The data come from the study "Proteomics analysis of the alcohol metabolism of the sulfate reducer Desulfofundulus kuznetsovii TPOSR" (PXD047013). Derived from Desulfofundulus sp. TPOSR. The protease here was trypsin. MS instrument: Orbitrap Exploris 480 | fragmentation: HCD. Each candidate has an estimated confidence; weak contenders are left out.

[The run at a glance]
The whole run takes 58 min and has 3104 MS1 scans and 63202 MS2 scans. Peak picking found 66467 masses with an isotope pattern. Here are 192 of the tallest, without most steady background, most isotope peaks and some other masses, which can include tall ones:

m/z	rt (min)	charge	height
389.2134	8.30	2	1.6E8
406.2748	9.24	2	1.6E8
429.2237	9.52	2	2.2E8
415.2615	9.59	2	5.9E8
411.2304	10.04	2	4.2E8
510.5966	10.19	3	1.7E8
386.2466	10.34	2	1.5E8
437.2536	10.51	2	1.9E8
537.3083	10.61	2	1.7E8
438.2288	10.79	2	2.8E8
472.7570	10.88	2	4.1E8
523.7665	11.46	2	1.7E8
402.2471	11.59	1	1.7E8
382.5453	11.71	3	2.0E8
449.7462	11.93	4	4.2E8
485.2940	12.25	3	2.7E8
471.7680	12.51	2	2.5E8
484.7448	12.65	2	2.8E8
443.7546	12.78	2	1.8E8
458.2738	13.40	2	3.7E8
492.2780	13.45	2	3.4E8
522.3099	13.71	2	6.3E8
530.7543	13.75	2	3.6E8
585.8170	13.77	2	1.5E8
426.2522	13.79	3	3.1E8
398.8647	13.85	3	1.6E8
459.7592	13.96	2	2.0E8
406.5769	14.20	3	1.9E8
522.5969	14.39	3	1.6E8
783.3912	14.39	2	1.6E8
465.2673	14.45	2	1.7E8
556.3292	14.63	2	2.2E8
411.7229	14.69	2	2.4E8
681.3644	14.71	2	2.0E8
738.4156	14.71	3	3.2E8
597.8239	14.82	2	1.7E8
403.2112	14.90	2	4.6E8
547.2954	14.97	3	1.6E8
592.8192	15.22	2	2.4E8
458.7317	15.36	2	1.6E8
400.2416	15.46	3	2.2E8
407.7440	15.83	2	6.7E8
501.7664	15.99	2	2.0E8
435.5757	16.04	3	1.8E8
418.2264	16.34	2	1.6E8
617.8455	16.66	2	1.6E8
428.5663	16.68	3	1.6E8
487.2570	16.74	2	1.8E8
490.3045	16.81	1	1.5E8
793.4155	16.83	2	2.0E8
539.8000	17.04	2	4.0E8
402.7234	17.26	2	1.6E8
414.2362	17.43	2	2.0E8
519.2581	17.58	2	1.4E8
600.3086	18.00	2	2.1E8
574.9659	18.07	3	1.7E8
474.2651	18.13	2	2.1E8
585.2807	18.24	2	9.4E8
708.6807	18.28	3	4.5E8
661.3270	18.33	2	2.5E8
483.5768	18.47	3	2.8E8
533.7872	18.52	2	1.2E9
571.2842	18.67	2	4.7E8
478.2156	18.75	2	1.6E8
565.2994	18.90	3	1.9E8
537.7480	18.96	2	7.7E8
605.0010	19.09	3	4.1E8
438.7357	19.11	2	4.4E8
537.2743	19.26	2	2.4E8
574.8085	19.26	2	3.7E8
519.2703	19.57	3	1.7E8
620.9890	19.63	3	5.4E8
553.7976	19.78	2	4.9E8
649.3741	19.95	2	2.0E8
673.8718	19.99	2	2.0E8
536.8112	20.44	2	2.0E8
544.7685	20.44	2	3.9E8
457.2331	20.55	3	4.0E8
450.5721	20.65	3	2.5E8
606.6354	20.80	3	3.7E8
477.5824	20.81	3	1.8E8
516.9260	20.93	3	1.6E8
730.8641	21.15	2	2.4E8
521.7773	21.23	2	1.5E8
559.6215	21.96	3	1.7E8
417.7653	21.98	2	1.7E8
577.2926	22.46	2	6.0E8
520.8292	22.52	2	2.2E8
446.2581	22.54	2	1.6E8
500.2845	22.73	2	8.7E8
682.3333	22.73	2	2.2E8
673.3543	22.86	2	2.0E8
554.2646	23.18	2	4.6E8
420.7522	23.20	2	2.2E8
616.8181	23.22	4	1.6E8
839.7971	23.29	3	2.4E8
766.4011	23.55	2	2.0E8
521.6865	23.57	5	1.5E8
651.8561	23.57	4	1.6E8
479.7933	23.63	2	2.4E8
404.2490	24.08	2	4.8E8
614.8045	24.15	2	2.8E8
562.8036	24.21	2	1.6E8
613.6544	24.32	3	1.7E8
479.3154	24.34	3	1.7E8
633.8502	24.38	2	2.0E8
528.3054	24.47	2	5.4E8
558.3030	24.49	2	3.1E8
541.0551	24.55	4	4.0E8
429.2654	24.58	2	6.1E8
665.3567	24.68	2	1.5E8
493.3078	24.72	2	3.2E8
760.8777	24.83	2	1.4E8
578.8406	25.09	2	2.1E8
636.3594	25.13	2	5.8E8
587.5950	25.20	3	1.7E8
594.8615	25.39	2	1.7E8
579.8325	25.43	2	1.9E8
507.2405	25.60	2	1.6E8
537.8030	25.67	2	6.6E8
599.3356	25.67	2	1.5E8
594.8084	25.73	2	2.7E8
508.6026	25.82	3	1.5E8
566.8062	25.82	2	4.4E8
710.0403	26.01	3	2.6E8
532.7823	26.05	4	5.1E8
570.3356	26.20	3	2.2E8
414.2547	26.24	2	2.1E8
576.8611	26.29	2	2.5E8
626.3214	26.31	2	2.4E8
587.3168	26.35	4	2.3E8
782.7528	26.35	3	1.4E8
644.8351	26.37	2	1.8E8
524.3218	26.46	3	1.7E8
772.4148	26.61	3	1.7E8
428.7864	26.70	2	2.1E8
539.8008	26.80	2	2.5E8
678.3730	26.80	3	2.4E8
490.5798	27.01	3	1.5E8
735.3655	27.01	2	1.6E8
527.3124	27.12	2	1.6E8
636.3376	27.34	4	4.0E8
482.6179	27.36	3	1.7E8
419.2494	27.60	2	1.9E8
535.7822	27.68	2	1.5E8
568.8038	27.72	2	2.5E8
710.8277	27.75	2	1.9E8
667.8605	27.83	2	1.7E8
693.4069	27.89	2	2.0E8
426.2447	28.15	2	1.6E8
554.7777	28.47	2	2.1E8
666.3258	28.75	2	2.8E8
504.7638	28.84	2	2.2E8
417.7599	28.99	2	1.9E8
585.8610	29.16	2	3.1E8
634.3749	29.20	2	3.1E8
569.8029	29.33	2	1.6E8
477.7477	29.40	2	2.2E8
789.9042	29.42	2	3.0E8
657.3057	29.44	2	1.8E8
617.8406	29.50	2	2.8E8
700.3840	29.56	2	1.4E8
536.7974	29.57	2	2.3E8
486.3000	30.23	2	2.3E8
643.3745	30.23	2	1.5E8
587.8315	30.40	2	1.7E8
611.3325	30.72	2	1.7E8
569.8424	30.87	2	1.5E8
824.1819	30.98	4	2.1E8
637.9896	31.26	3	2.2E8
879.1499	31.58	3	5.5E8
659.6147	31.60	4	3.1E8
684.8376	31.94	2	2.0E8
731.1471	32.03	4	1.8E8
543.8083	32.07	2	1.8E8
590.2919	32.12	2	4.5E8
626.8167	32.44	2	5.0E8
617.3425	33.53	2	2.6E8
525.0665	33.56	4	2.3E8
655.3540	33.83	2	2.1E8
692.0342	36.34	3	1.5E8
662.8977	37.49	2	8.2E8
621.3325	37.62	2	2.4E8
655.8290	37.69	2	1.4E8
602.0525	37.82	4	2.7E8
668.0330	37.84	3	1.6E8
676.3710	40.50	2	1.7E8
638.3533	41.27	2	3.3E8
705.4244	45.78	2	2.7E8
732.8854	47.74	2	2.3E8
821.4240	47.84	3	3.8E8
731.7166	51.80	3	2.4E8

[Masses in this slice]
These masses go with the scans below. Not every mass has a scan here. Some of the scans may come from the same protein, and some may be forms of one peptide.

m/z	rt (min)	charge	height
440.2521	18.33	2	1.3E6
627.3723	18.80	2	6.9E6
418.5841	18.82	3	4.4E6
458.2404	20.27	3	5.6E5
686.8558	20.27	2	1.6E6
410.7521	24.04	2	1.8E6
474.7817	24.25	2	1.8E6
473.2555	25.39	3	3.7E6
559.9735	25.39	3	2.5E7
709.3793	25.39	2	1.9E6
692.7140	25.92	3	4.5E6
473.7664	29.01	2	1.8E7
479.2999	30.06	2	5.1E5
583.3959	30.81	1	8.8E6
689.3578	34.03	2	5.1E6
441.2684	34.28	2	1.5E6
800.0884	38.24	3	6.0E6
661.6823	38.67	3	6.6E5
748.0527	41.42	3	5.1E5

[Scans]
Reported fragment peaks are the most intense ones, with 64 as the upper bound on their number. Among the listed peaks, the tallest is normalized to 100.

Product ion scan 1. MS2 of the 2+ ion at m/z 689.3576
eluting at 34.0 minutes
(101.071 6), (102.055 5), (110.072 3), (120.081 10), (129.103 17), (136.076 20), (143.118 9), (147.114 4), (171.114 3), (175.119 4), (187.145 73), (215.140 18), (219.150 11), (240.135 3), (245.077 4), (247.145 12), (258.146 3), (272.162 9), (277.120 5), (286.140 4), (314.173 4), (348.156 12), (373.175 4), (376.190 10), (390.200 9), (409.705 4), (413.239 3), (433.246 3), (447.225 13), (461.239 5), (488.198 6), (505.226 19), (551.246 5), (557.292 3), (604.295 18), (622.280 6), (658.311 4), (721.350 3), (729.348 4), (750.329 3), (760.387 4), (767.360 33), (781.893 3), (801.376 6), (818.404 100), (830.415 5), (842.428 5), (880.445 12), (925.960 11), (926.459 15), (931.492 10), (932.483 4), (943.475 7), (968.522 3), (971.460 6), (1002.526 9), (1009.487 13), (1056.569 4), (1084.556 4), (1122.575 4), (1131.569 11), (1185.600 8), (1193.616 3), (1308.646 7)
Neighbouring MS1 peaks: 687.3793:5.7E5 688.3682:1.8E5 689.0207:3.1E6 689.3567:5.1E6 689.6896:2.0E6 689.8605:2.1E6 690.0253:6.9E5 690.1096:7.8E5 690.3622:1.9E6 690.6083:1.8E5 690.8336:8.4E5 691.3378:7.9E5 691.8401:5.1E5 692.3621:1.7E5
Ranked matches:
* VFEALPVAGGMMR | confident
What each peak is:
mz,ion
175.119,y1
551.246,y5
622.280,y6
721.350,y7
818.404,y8
409.705,y8^2
931.492,y9
1002.526,y10
1131.569,y11
247.145,b2
376.190,b3
447.225,b4
801.376,y8-17
219.150,a2
314.173,internal EAL
348.156,internal FEA
461.239,internal FEAL
102.055,Imm-E
120.081,Imm-F

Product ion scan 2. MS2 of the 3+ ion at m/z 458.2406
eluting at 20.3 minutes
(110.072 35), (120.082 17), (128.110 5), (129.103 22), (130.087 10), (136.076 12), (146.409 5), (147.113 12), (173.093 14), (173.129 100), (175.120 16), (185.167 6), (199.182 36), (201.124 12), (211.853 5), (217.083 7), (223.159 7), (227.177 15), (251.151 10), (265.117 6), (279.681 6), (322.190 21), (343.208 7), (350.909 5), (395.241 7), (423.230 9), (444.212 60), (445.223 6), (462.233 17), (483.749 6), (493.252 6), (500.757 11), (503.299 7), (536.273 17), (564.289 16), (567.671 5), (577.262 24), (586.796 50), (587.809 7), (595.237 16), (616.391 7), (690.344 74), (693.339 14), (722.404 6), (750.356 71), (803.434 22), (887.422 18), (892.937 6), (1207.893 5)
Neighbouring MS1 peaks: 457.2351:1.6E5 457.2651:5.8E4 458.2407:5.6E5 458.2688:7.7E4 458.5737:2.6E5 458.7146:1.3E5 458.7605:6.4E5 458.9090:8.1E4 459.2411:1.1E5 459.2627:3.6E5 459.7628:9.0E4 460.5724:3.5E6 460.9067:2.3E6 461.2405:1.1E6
Ranked matches:
* SLTALHGEAGNFR | confident
What each peak is:
mz,ion
175.120,y1
322.190,y2
493.252,y4
564.289,y5
693.339,y6
750.356,y7
887.422,y8
444.212,y8^2
500.757,y9^2
536.273,y10^2
586.796,y11^2
201.124,b2
173.129,a2
173.093,internal TA
223.159,internal LH-28
251.151,internal LH
110.072,Imm-H
120.082,Imm-F

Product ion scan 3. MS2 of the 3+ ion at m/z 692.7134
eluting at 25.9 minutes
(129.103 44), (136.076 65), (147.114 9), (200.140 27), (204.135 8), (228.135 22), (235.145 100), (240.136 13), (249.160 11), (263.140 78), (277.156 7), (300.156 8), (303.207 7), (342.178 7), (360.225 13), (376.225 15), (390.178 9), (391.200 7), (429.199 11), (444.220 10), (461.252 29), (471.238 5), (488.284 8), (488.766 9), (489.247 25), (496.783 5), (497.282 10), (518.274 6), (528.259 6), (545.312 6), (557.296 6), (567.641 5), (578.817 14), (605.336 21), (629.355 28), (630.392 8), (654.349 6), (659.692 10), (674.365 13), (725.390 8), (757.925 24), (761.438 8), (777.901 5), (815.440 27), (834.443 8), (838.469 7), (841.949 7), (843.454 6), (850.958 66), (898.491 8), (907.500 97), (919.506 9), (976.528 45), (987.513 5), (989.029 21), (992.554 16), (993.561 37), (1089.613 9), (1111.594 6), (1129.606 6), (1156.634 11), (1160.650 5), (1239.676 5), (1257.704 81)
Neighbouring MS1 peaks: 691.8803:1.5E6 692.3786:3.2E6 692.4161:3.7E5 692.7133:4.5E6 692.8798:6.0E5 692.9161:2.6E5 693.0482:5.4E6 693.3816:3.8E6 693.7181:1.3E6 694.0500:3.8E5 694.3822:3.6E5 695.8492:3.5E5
Ranked matches:
* VYLVDEKS[Dehydrated]AIGGTMVRLDK | unlikely
* VYLVD[Dehydrated]EKSAIGGTMVRLDK | unlikely
* VYLVDE[Dehydrated]KSAIGGTMVRLDK | unlikely
Localization is not certain.
What each peak is (top candidate):
mz,ion
147.114,y1
630.392,y5
761.438,y6
919.506,y8
976.528,y9
488.766,y9^2
1089.613,y10
545.312,y10^2
1160.650,y11
850.958,y16^2
567.641,y16^3
907.500,y17^2
605.336,y17^3
989.029,y18^2
659.692,y18^3
263.140,b2
376.225,b3
987.513,b9
129.103,y1-18
841.949,y16-18^2
898.491,y17-18^2
235.145,a2
228.135,internal IGG
249.160,internal YL-28
277.156,internal YL
136.076,Imm-Y

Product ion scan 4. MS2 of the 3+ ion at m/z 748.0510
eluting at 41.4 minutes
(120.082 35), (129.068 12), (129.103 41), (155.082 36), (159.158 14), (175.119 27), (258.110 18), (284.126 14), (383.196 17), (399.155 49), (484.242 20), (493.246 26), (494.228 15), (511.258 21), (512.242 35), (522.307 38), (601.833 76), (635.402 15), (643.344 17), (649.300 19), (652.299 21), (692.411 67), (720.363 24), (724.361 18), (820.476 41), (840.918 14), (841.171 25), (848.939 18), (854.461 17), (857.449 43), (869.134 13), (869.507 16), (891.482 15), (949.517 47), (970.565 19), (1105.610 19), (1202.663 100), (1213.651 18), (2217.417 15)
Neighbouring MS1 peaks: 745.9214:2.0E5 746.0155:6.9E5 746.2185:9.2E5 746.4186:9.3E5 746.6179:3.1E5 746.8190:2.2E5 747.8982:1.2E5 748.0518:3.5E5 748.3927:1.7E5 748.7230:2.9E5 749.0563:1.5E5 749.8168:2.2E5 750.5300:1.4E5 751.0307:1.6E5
Ranked matches:
* SSTPGVPGEDLPGVEQGISFLR | probable
What each peak is:
mz,ion
175.119,y1
522.307,y4
692.411,y6
820.476,y7
949.517,y8
1105.610,y10
1202.663,y11
601.833,y11^2
857.449,y16^2
848.939,y16-17^2
258.110,b3-18
511.258,b6-18
155.082,internal PG
284.126,internal PGE
383.196,internal VPGE
399.155,internal PGED
512.242,internal PGEDL
120.082,Imm-F

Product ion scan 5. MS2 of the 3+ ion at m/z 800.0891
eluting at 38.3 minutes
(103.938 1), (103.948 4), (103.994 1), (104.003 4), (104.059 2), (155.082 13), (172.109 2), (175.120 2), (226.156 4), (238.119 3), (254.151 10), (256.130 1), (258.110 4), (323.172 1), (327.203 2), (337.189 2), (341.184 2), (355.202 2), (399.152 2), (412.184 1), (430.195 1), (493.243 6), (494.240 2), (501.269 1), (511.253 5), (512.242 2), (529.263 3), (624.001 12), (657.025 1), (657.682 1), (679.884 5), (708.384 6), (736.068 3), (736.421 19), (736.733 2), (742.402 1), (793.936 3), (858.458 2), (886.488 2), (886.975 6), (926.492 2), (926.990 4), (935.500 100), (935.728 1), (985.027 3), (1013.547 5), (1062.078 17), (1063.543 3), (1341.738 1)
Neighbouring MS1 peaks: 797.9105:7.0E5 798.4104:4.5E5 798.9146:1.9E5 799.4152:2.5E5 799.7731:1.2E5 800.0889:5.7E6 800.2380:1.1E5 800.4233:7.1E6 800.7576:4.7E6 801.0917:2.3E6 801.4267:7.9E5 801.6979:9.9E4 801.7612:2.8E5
Compared with scan 4, this peptide measures about 156.11 Da heavier. Shared peaks include scan 4's y1. Shifted by that mass, divided by the ion's charge: that scan's y11^2 to 679.884 (y12^2 here), y16^2 to 935.500 (y17^2 here).
Ranked matches:
* SSTPGVPGEDLPGVEQGISFLRR | probable
What each peak is:
mz,ion
175.120,y1
679.884,y12^2
736.421,y13^2
793.936,y14^2
858.458,y15^2
886.975,y16^2
935.500,y17^2
985.027,y18^2
1013.547,y19^2
1062.078,y20^2
708.384,y20^3
430.195,b5
529.263,b6
1341.738,y12-17
926.492,y17-18^2
926.990,y17-17^2
258.110,b3-18
412.184,b5-18
511.253,b6-18
501.269,a6
155.082,internal PG
238.119,internal TPG-18
254.151,internal PGV
256.130,internal TPG
399.152,internal PGED

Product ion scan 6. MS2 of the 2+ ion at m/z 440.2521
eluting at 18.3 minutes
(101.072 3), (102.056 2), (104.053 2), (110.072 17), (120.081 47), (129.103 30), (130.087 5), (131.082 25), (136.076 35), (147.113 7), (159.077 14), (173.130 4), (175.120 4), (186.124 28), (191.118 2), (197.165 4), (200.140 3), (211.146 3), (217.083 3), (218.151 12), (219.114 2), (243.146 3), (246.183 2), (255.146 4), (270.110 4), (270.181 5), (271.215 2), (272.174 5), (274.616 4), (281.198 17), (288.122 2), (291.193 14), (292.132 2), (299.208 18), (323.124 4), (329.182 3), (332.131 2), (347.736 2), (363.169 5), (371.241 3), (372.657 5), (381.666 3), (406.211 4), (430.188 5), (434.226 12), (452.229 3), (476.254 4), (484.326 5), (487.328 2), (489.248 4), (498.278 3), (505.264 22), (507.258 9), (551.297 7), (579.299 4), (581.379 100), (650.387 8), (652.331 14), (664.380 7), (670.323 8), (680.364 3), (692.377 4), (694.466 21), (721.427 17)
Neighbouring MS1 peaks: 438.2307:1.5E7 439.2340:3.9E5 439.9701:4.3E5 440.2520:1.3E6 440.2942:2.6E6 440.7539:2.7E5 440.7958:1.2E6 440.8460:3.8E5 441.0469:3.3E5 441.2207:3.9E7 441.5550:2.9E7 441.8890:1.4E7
Ranked matches:
* SAAYQLVK | likely
What each peak is:
mz,ion
147.113,y1
246.183,y2
487.328,y4
650.387,y5
721.427,y6
159.077,b2
129.103,y1-18
130.087,y1-17
131.082,a2
101.072,Imm-Q
136.076,Imm-Y

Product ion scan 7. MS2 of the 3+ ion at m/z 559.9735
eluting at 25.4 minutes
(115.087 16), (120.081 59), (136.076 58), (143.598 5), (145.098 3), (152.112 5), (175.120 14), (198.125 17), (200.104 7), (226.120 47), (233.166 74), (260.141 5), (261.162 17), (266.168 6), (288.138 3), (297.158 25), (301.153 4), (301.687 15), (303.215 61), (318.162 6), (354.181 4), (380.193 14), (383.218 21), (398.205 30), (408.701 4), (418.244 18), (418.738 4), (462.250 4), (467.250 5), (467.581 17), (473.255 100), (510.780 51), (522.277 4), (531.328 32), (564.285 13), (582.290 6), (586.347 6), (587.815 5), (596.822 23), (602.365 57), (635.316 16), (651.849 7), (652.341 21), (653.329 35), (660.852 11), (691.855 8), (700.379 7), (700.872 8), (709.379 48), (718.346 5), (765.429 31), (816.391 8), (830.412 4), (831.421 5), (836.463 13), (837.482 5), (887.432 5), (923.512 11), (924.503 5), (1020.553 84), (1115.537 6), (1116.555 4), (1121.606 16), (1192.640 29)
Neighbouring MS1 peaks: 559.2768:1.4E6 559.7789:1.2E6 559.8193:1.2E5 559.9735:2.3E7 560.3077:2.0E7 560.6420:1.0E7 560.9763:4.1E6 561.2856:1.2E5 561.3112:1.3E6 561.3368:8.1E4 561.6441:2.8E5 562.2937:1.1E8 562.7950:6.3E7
Ranked matches:
* LFPQATPSAYAIDKR | confident
What each peak is:
mz,ion
175.120,y1
303.215,y2
152.112,y2^2
418.244,y3
531.328,y4
266.168,y4^2
602.365,y5
301.687,y5^2
765.429,y6
383.218,y6^2
836.463,y7
418.738,y7^2
462.250,y8^2
1020.553,y9
510.780,y9^2
1121.606,y10
1192.640,y11
596.822,y11^2
660.852,y12^2
709.379,y13^2
473.255,y13^3
522.277,y14^3
261.162,b2
143.598,y2-17^2
587.815,y11-18^2
651.849,y12-18^2
652.341,y12-17^2
700.379,y13-18^2
700.872,y13-17^2
233.166,a2
198.125,internal PQ-28
200.104,internal QA
226.120,internal PQ
297.158,internal PQA
301.153,internal QAT
398.205,internal PQAT
582.290,internal PQATPS
120.081,Imm-F
136.076,Imm-Y

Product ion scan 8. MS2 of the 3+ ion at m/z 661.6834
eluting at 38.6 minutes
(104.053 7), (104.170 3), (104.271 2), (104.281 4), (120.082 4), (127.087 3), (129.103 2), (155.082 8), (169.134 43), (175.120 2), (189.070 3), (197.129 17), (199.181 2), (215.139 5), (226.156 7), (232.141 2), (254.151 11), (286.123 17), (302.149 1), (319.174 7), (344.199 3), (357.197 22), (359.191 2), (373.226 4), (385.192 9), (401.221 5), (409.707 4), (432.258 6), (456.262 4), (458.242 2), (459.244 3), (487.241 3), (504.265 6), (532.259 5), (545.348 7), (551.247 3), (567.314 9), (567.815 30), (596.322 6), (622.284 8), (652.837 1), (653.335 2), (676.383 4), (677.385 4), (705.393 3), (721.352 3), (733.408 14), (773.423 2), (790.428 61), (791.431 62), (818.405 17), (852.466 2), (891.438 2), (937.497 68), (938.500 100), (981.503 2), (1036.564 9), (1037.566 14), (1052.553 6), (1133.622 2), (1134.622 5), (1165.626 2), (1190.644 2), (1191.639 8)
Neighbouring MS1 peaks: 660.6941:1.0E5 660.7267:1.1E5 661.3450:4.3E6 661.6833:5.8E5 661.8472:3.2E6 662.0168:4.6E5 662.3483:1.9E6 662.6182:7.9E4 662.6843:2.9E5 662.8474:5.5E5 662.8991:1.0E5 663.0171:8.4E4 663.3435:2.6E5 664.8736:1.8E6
Relative to scan 1, this peptide measures about 605.33 Da heavier. Shared peaks include scan 1's y1, y5, y6, y7, y8 and y8^2. Shifted by that mass: scan 1's b2 to 852.466 (b8 here), b3 to 981.503 (b9 here), b4 to 1052.553 (b10 here).
Ranked matches:
* KGYGVTVFEALPVAGGMMR | probable
What each peak is:
mz,ion
175.120,y1
551.247,y5
622.284,y6
721.352,y7
818.405,y8
409.707,y8^2
705.393,b7
852.466,b8
981.503,b9
1052.553,b10
1165.626,b11
344.199,b7-18^2
104.053,Imm-M
120.082,Imm-F

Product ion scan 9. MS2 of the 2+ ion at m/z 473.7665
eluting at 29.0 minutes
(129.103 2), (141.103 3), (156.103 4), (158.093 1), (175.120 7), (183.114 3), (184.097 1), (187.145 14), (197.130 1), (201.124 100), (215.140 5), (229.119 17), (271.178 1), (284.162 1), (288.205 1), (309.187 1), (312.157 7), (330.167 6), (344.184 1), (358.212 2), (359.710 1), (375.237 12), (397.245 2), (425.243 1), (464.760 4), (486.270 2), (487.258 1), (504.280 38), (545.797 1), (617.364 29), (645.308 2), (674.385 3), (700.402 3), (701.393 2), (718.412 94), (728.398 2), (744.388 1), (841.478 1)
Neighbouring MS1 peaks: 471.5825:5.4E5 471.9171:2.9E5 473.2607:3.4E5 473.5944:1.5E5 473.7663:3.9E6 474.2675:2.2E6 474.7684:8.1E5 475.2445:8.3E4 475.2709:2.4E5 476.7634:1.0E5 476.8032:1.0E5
Ranked matches:
* DITLESLR | confident
What each peak is:
mz,ion
175.120,y1
288.205,y2
375.237,y3
504.280,y4
617.364,y5
309.187,y5^2
718.412,y6
359.710,y6^2
229.119,b2
330.167,b3
158.093,y1-17
271.178,y2-17
358.212,y3-17
486.270,y4-18
487.258,y4-17
700.402,y6-18
312.157,b3-18
425.243,b4-18
201.124,a2
464.760,precursor-18^2
187.145,internal IT-28
197.130,internal IT-18
215.140,internal IT
344.184,internal TLE

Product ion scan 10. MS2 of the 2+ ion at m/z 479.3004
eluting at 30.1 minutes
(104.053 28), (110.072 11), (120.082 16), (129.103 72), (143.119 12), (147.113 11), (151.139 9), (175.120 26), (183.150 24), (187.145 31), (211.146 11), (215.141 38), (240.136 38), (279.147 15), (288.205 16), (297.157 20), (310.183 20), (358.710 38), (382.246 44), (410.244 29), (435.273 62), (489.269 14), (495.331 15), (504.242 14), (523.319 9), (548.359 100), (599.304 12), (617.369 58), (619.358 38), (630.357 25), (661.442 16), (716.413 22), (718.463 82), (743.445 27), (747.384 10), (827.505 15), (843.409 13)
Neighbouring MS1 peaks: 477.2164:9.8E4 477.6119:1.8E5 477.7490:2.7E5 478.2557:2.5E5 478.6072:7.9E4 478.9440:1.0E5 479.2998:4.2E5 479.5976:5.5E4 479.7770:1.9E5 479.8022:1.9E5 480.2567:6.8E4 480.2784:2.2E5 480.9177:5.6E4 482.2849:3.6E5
Ranked matches:
* [Gln->pyro-Glu]-QKGIIFIR | confident
What each peak is:
mz,ion
175.120,y1
288.205,y2
435.273,y3
548.359,y4
661.442,y5
718.463,y6
240.136,b2
297.157,b3
410.244,b4
279.147,b3-18
382.246,a4
120.082,Imm-F

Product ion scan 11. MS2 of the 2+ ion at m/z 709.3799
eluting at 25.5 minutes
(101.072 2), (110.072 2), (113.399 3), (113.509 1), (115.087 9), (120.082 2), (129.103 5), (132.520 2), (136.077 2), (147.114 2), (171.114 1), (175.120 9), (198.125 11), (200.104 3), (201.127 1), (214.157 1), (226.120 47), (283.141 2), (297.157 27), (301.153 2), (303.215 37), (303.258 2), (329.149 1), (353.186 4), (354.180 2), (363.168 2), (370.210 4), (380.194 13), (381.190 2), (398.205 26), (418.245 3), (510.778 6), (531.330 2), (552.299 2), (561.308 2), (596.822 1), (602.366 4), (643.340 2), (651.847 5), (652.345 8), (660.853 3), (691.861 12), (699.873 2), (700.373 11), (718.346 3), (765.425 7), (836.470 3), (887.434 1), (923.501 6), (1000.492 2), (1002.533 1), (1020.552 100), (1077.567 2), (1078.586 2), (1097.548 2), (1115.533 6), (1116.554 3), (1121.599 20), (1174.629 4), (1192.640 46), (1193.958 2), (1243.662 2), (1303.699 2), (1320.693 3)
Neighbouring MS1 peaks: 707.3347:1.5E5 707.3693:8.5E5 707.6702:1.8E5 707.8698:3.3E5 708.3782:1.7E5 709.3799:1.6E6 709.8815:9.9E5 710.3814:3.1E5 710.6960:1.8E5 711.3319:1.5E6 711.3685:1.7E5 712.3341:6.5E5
Compared with scan 7, the neutral mass is about 260.15 Da lighter. The two peak together, so the shorter may have broken off the longer in the ion source. Recurring here: scan 7's y6, y7, y9, y9^2, y10, y11, y11^2 and y12^2.
Ranked matches:
* PQATPSAYAIDKR | confident
What each peak is:
mz,ion
175.120,y1
303.215,y2
418.245,y3
531.330,y4
602.366,y5
765.425,y6
836.470,y7
923.501,y8
1020.552,y9
510.778,y9^2
1121.599,y10
561.308,y10^2
1192.640,y11
596.822,y11^2
1320.693,y12
660.853,y12^2
226.120,b2
297.157,b3
398.205,b4
887.434,b9
1115.533,b11
1002.533,y9-18
552.299,y10-18^2
1174.629,y11-18
651.847,y12-18^2
652.345,y12-17^2
380.194,b4-18
1097.548,b11-18
198.125,a2
370.210,a4
700.373,precursor-18^2
200.104,internal QA
283.141,internal QAT-18
301.153,internal QAT
101.072,Imm-Q
136.077,Imm-Y

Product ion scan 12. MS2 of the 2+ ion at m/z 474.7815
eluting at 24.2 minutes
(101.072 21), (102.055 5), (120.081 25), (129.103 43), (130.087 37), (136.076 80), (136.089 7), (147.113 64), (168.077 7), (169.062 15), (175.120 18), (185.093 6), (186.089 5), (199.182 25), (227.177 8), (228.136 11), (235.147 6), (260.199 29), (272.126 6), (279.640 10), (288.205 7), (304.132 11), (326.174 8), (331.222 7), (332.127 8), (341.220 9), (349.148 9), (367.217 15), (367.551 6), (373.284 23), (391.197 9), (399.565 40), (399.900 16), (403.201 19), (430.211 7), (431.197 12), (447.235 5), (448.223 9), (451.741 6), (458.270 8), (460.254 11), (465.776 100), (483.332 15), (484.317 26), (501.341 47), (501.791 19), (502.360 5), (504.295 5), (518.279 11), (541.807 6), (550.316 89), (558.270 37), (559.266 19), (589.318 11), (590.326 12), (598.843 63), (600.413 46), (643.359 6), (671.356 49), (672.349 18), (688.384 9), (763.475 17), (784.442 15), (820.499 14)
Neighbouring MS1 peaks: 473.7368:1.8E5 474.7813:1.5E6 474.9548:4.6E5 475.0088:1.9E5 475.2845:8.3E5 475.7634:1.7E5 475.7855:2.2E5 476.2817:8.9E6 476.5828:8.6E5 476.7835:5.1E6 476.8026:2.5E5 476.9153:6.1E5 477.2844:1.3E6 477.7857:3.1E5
Ranked matches:
* QGYVQLIK | confident
What each peak is:
mz,ion
147.113,y1
260.199,y2
373.284,y3
501.341,y4
600.413,y5
763.475,y6
820.499,y7
186.089,b2
448.223,b4
129.103,y1-18
130.087,y1-17
483.332,y4-18
484.317,y4-17
168.077,b2-18
169.062,b2-17
332.127,b3-17
430.211,b4-18
431.197,b4-17
558.270,b5-18
671.356,b6-18
784.442,b7-18
101.072,a1
465.776,precursor-18^2
199.182,internal LI-28
227.177,internal LI
228.136,internal VQ
341.220,internal VQL
391.197,internal YVQ
136.076,Imm-Y

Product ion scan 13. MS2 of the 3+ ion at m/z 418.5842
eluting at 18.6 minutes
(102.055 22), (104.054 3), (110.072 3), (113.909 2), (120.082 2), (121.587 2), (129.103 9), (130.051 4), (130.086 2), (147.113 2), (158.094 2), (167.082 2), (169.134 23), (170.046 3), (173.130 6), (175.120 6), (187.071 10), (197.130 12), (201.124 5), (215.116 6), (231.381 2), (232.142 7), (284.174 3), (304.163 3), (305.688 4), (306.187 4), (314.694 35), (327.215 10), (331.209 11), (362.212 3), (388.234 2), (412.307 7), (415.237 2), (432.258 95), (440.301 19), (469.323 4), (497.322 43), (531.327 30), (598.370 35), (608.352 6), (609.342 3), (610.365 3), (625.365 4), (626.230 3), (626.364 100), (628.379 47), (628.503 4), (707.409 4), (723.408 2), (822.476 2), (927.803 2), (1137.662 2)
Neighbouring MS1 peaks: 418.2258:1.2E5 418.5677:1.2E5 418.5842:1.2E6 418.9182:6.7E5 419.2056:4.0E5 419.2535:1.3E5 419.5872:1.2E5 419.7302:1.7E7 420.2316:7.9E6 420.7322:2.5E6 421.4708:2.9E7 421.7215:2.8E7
Ranked matches:
* RVALGEPVTVGR | confident
What each peak is:
mz,ion
175.120,y1
232.142,y2
331.209,y3
432.258,y4
531.327,y5
628.379,y6
314.694,y6^2
327.215,b3
440.301,b4
497.322,b5
626.364,b6
362.212,b7^2
158.094,y1-17
215.116,y2-17
415.237,y4-17
610.365,y6-18
305.688,y6-18^2
608.352,b6-18
609.342,b6-17
412.307,a4
469.323,a5
598.370,a6
169.134,internal PV-28
173.130,internal VT-28
187.071,internal GE
197.130,internal PV
201.124,internal VT
102.055,Imm-E

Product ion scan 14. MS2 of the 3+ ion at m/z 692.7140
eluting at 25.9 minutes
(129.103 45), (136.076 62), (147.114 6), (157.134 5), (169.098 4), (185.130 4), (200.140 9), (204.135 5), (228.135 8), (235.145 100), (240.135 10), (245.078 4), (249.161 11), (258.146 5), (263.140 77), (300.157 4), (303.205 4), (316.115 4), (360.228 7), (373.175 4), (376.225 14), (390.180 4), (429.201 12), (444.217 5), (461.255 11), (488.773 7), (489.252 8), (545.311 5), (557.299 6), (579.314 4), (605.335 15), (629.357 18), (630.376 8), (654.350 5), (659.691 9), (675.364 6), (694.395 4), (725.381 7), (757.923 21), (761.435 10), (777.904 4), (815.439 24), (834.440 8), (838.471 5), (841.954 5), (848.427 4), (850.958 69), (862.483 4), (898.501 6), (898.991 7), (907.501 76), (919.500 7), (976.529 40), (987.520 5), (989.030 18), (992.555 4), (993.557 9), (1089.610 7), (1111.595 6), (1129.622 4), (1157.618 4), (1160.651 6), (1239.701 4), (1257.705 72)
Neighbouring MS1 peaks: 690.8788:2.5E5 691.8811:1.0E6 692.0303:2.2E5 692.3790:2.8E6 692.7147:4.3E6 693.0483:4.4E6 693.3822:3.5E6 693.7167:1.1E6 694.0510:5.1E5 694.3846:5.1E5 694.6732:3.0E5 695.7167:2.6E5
Ranked matches:
* VYLVD[Dehydrated]EKSAIGGTMVRLDK | unlikely
* VYLVDEKS[Dehydrated]AIGGTMVRLDK | unlikely
* VYLVDE[Dehydrated]KSAIGGTMVRLDK | unlikely
Localization is not certain.
What each peak is (top candidate):
mz,ion
147.114,y1
761.435,y6
862.483,y7
919.500,y8
976.529,y9
488.773,y9^2
1089.610,y10
545.311,y10^2
1160.651,y11
850.958,y16^2
907.501,y17^2
605.335,y17^3
989.030,y18^2
659.691,y18^3
263.140,b2
376.225,b3
987.520,b9
1157.618,b11
579.314,b11^2
129.103,y1-18
841.954,y16-18^2
898.501,y17-18^2
898.991,b17-18^2
235.145,a2
157.134,internal AI-28
185.130,internal AI
228.135,internal IGG
240.135,internal EK-18
258.146,internal EK
136.076,Imm-Y

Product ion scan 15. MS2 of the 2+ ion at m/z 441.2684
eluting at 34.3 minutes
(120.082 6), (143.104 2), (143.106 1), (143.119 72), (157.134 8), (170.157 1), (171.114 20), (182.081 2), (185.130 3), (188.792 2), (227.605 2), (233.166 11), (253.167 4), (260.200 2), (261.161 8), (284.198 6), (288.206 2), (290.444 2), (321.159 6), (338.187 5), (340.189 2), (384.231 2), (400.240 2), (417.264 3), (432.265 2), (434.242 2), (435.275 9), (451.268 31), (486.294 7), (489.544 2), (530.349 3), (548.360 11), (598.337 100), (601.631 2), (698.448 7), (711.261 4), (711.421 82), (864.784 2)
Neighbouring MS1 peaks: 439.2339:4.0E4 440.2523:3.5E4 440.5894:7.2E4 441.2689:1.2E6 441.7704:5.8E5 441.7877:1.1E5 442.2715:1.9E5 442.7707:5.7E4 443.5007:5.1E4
Ranked matches:
* GIIFIRY | confident
What each peak is:
mz,ion
182.081,y1
338.187,y2
451.268,y3
598.337,y4
711.421,y5
171.114,b2
284.198,b3
321.159,y2-17
434.242,y3-17
143.119,a2
432.265,precursor-18^2
233.166,internal IF-28
261.161,internal IF
417.264,internal FIR
530.349,internal IFIR
120.082,Imm-F

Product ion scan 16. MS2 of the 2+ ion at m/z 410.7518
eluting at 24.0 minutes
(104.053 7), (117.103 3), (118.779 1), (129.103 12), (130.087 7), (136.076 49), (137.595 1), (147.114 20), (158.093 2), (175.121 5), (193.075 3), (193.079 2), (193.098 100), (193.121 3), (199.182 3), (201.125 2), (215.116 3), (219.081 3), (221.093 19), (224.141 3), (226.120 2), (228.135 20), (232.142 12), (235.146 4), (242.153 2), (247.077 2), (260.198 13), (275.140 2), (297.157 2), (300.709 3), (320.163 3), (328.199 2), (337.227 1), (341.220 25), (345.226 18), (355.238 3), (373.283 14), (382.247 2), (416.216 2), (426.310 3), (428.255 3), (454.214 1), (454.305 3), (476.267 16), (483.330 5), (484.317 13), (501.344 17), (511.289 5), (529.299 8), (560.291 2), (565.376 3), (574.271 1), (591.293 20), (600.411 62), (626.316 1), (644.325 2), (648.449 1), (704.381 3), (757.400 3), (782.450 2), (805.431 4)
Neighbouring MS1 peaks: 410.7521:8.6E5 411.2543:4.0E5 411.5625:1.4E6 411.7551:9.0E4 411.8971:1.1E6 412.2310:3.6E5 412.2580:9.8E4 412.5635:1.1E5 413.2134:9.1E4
Compared with scan 12, this peptide measures about 128.06 Da lighter. Recurring here: that scan's y1, y2, y3, y4 and y5. Moved by the same mass: that scan's b4 to 320.163 (b3 here).
Ranked matches:
* GYVQLIK | confident
What each peak is:
mz,ion
147.114,y1
260.198,y2
373.283,y3
501.344,y4
600.411,y5
300.709,y5^2
221.093,b2
320.163,b3
129.103,y1-18
130.087,y1-17
483.330,y4-18
484.317,y4-17
193.098,a2
228.135,internal VQ
242.153,internal QL
341.220,internal VQL
355.238,internal QLI
454.305,internal VQLI
136.076,Imm-Y

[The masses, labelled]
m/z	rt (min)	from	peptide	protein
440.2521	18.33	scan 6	SAAYQLVK (uncertain)	NADPH-dependent glutamate synthase beta chain (A0A1M6CWT1), if the peptide is right
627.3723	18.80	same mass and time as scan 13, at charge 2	RVALGEPVTVGR	NADPH-dependent glutamate synthase beta chain (A0A1M6CWT1)
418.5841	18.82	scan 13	RVALGEPVTVGR	NADPH-dependent glutamate synthase beta chain (A0A1M6CWT1)
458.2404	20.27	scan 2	SLTALHGEAGNFR	NADPH-dependent glutamate synthase beta chain (A0A1M6CWT1)
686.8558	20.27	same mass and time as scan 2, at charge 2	SLTALHGEAGNFR	NADPH-dependent glutamate synthase beta chain (A0A1M6CWT1)
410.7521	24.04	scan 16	GYVQLIK	NADPH-dependent glutamate synthase beta chain (A0A1M6CWT1)
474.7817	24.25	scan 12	QGYVQLIK	NADPH-dependent glutamate synthase beta chain (A0A1M6CWT1)
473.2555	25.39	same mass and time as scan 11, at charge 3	PQATPSAYAIDKR	NADPH-dependent glutamate synthase beta chain (A0A1M6CWT1)
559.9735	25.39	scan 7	LFPQATPSAYAIDKR	NADPH-dependent glutamate synthase beta chain (A0A1M6CWT1)
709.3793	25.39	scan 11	PQATPSAYAIDKR	NADPH-dependent glutamate synthase beta chain (A0A1M6CWT1)
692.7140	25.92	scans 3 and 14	VYLVDEKS[Dehydrated]AIGGTMVRLDK (site uncertain)	NADPH-dependent glutamate synthase beta chain (A0A1M6CWT1)
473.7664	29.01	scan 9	DITLESLR	NADPH-dependent glutamate synthase beta chain (A0A1M6CWT1)
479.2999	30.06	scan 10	[Gln->pyro-Glu]-QKGIIFIR	a variant or close relative of NADPH-dependent glutamate synthase beta chain (A0A1M6CWT1)
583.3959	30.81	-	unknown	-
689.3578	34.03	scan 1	VFEALPVAGGMMR	NADPH-dependent glutamate synthase beta chain (A0A1M6CWT1)
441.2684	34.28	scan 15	GIIFIRY	a variant or close relative of NADPH-dependent glutamate synthase beta chain (A0A1M6CWT1)
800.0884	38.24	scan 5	SSTPGVPGEDLPGVEQGISFLRR	NADPH-dependent glutamate synthase beta chain (A0A1M6CWT1)
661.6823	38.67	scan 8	KGYGVTVFEALPVAGGMMR	NADPH-dependent glutamate synthase beta chain (A0A1M6CWT1)
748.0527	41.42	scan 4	SSTPGVPGEDLPGVEQGISFLR	NADPH-dependent glutamate synthase beta chain (A0A1M6CWT1)

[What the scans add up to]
- Scans 1, 2, 3, 4, 5, 7, 8, 9, 10, 11, 12, 13, 14, 15 and 16: 14 peptides of NADPH-dependent glutamate synthase beta chain (SAMN02745219_00786, A0A1M6CWT1, Desulfofundulus thermosubterraneus) or of its close relatives. Scan 6 may belong here too.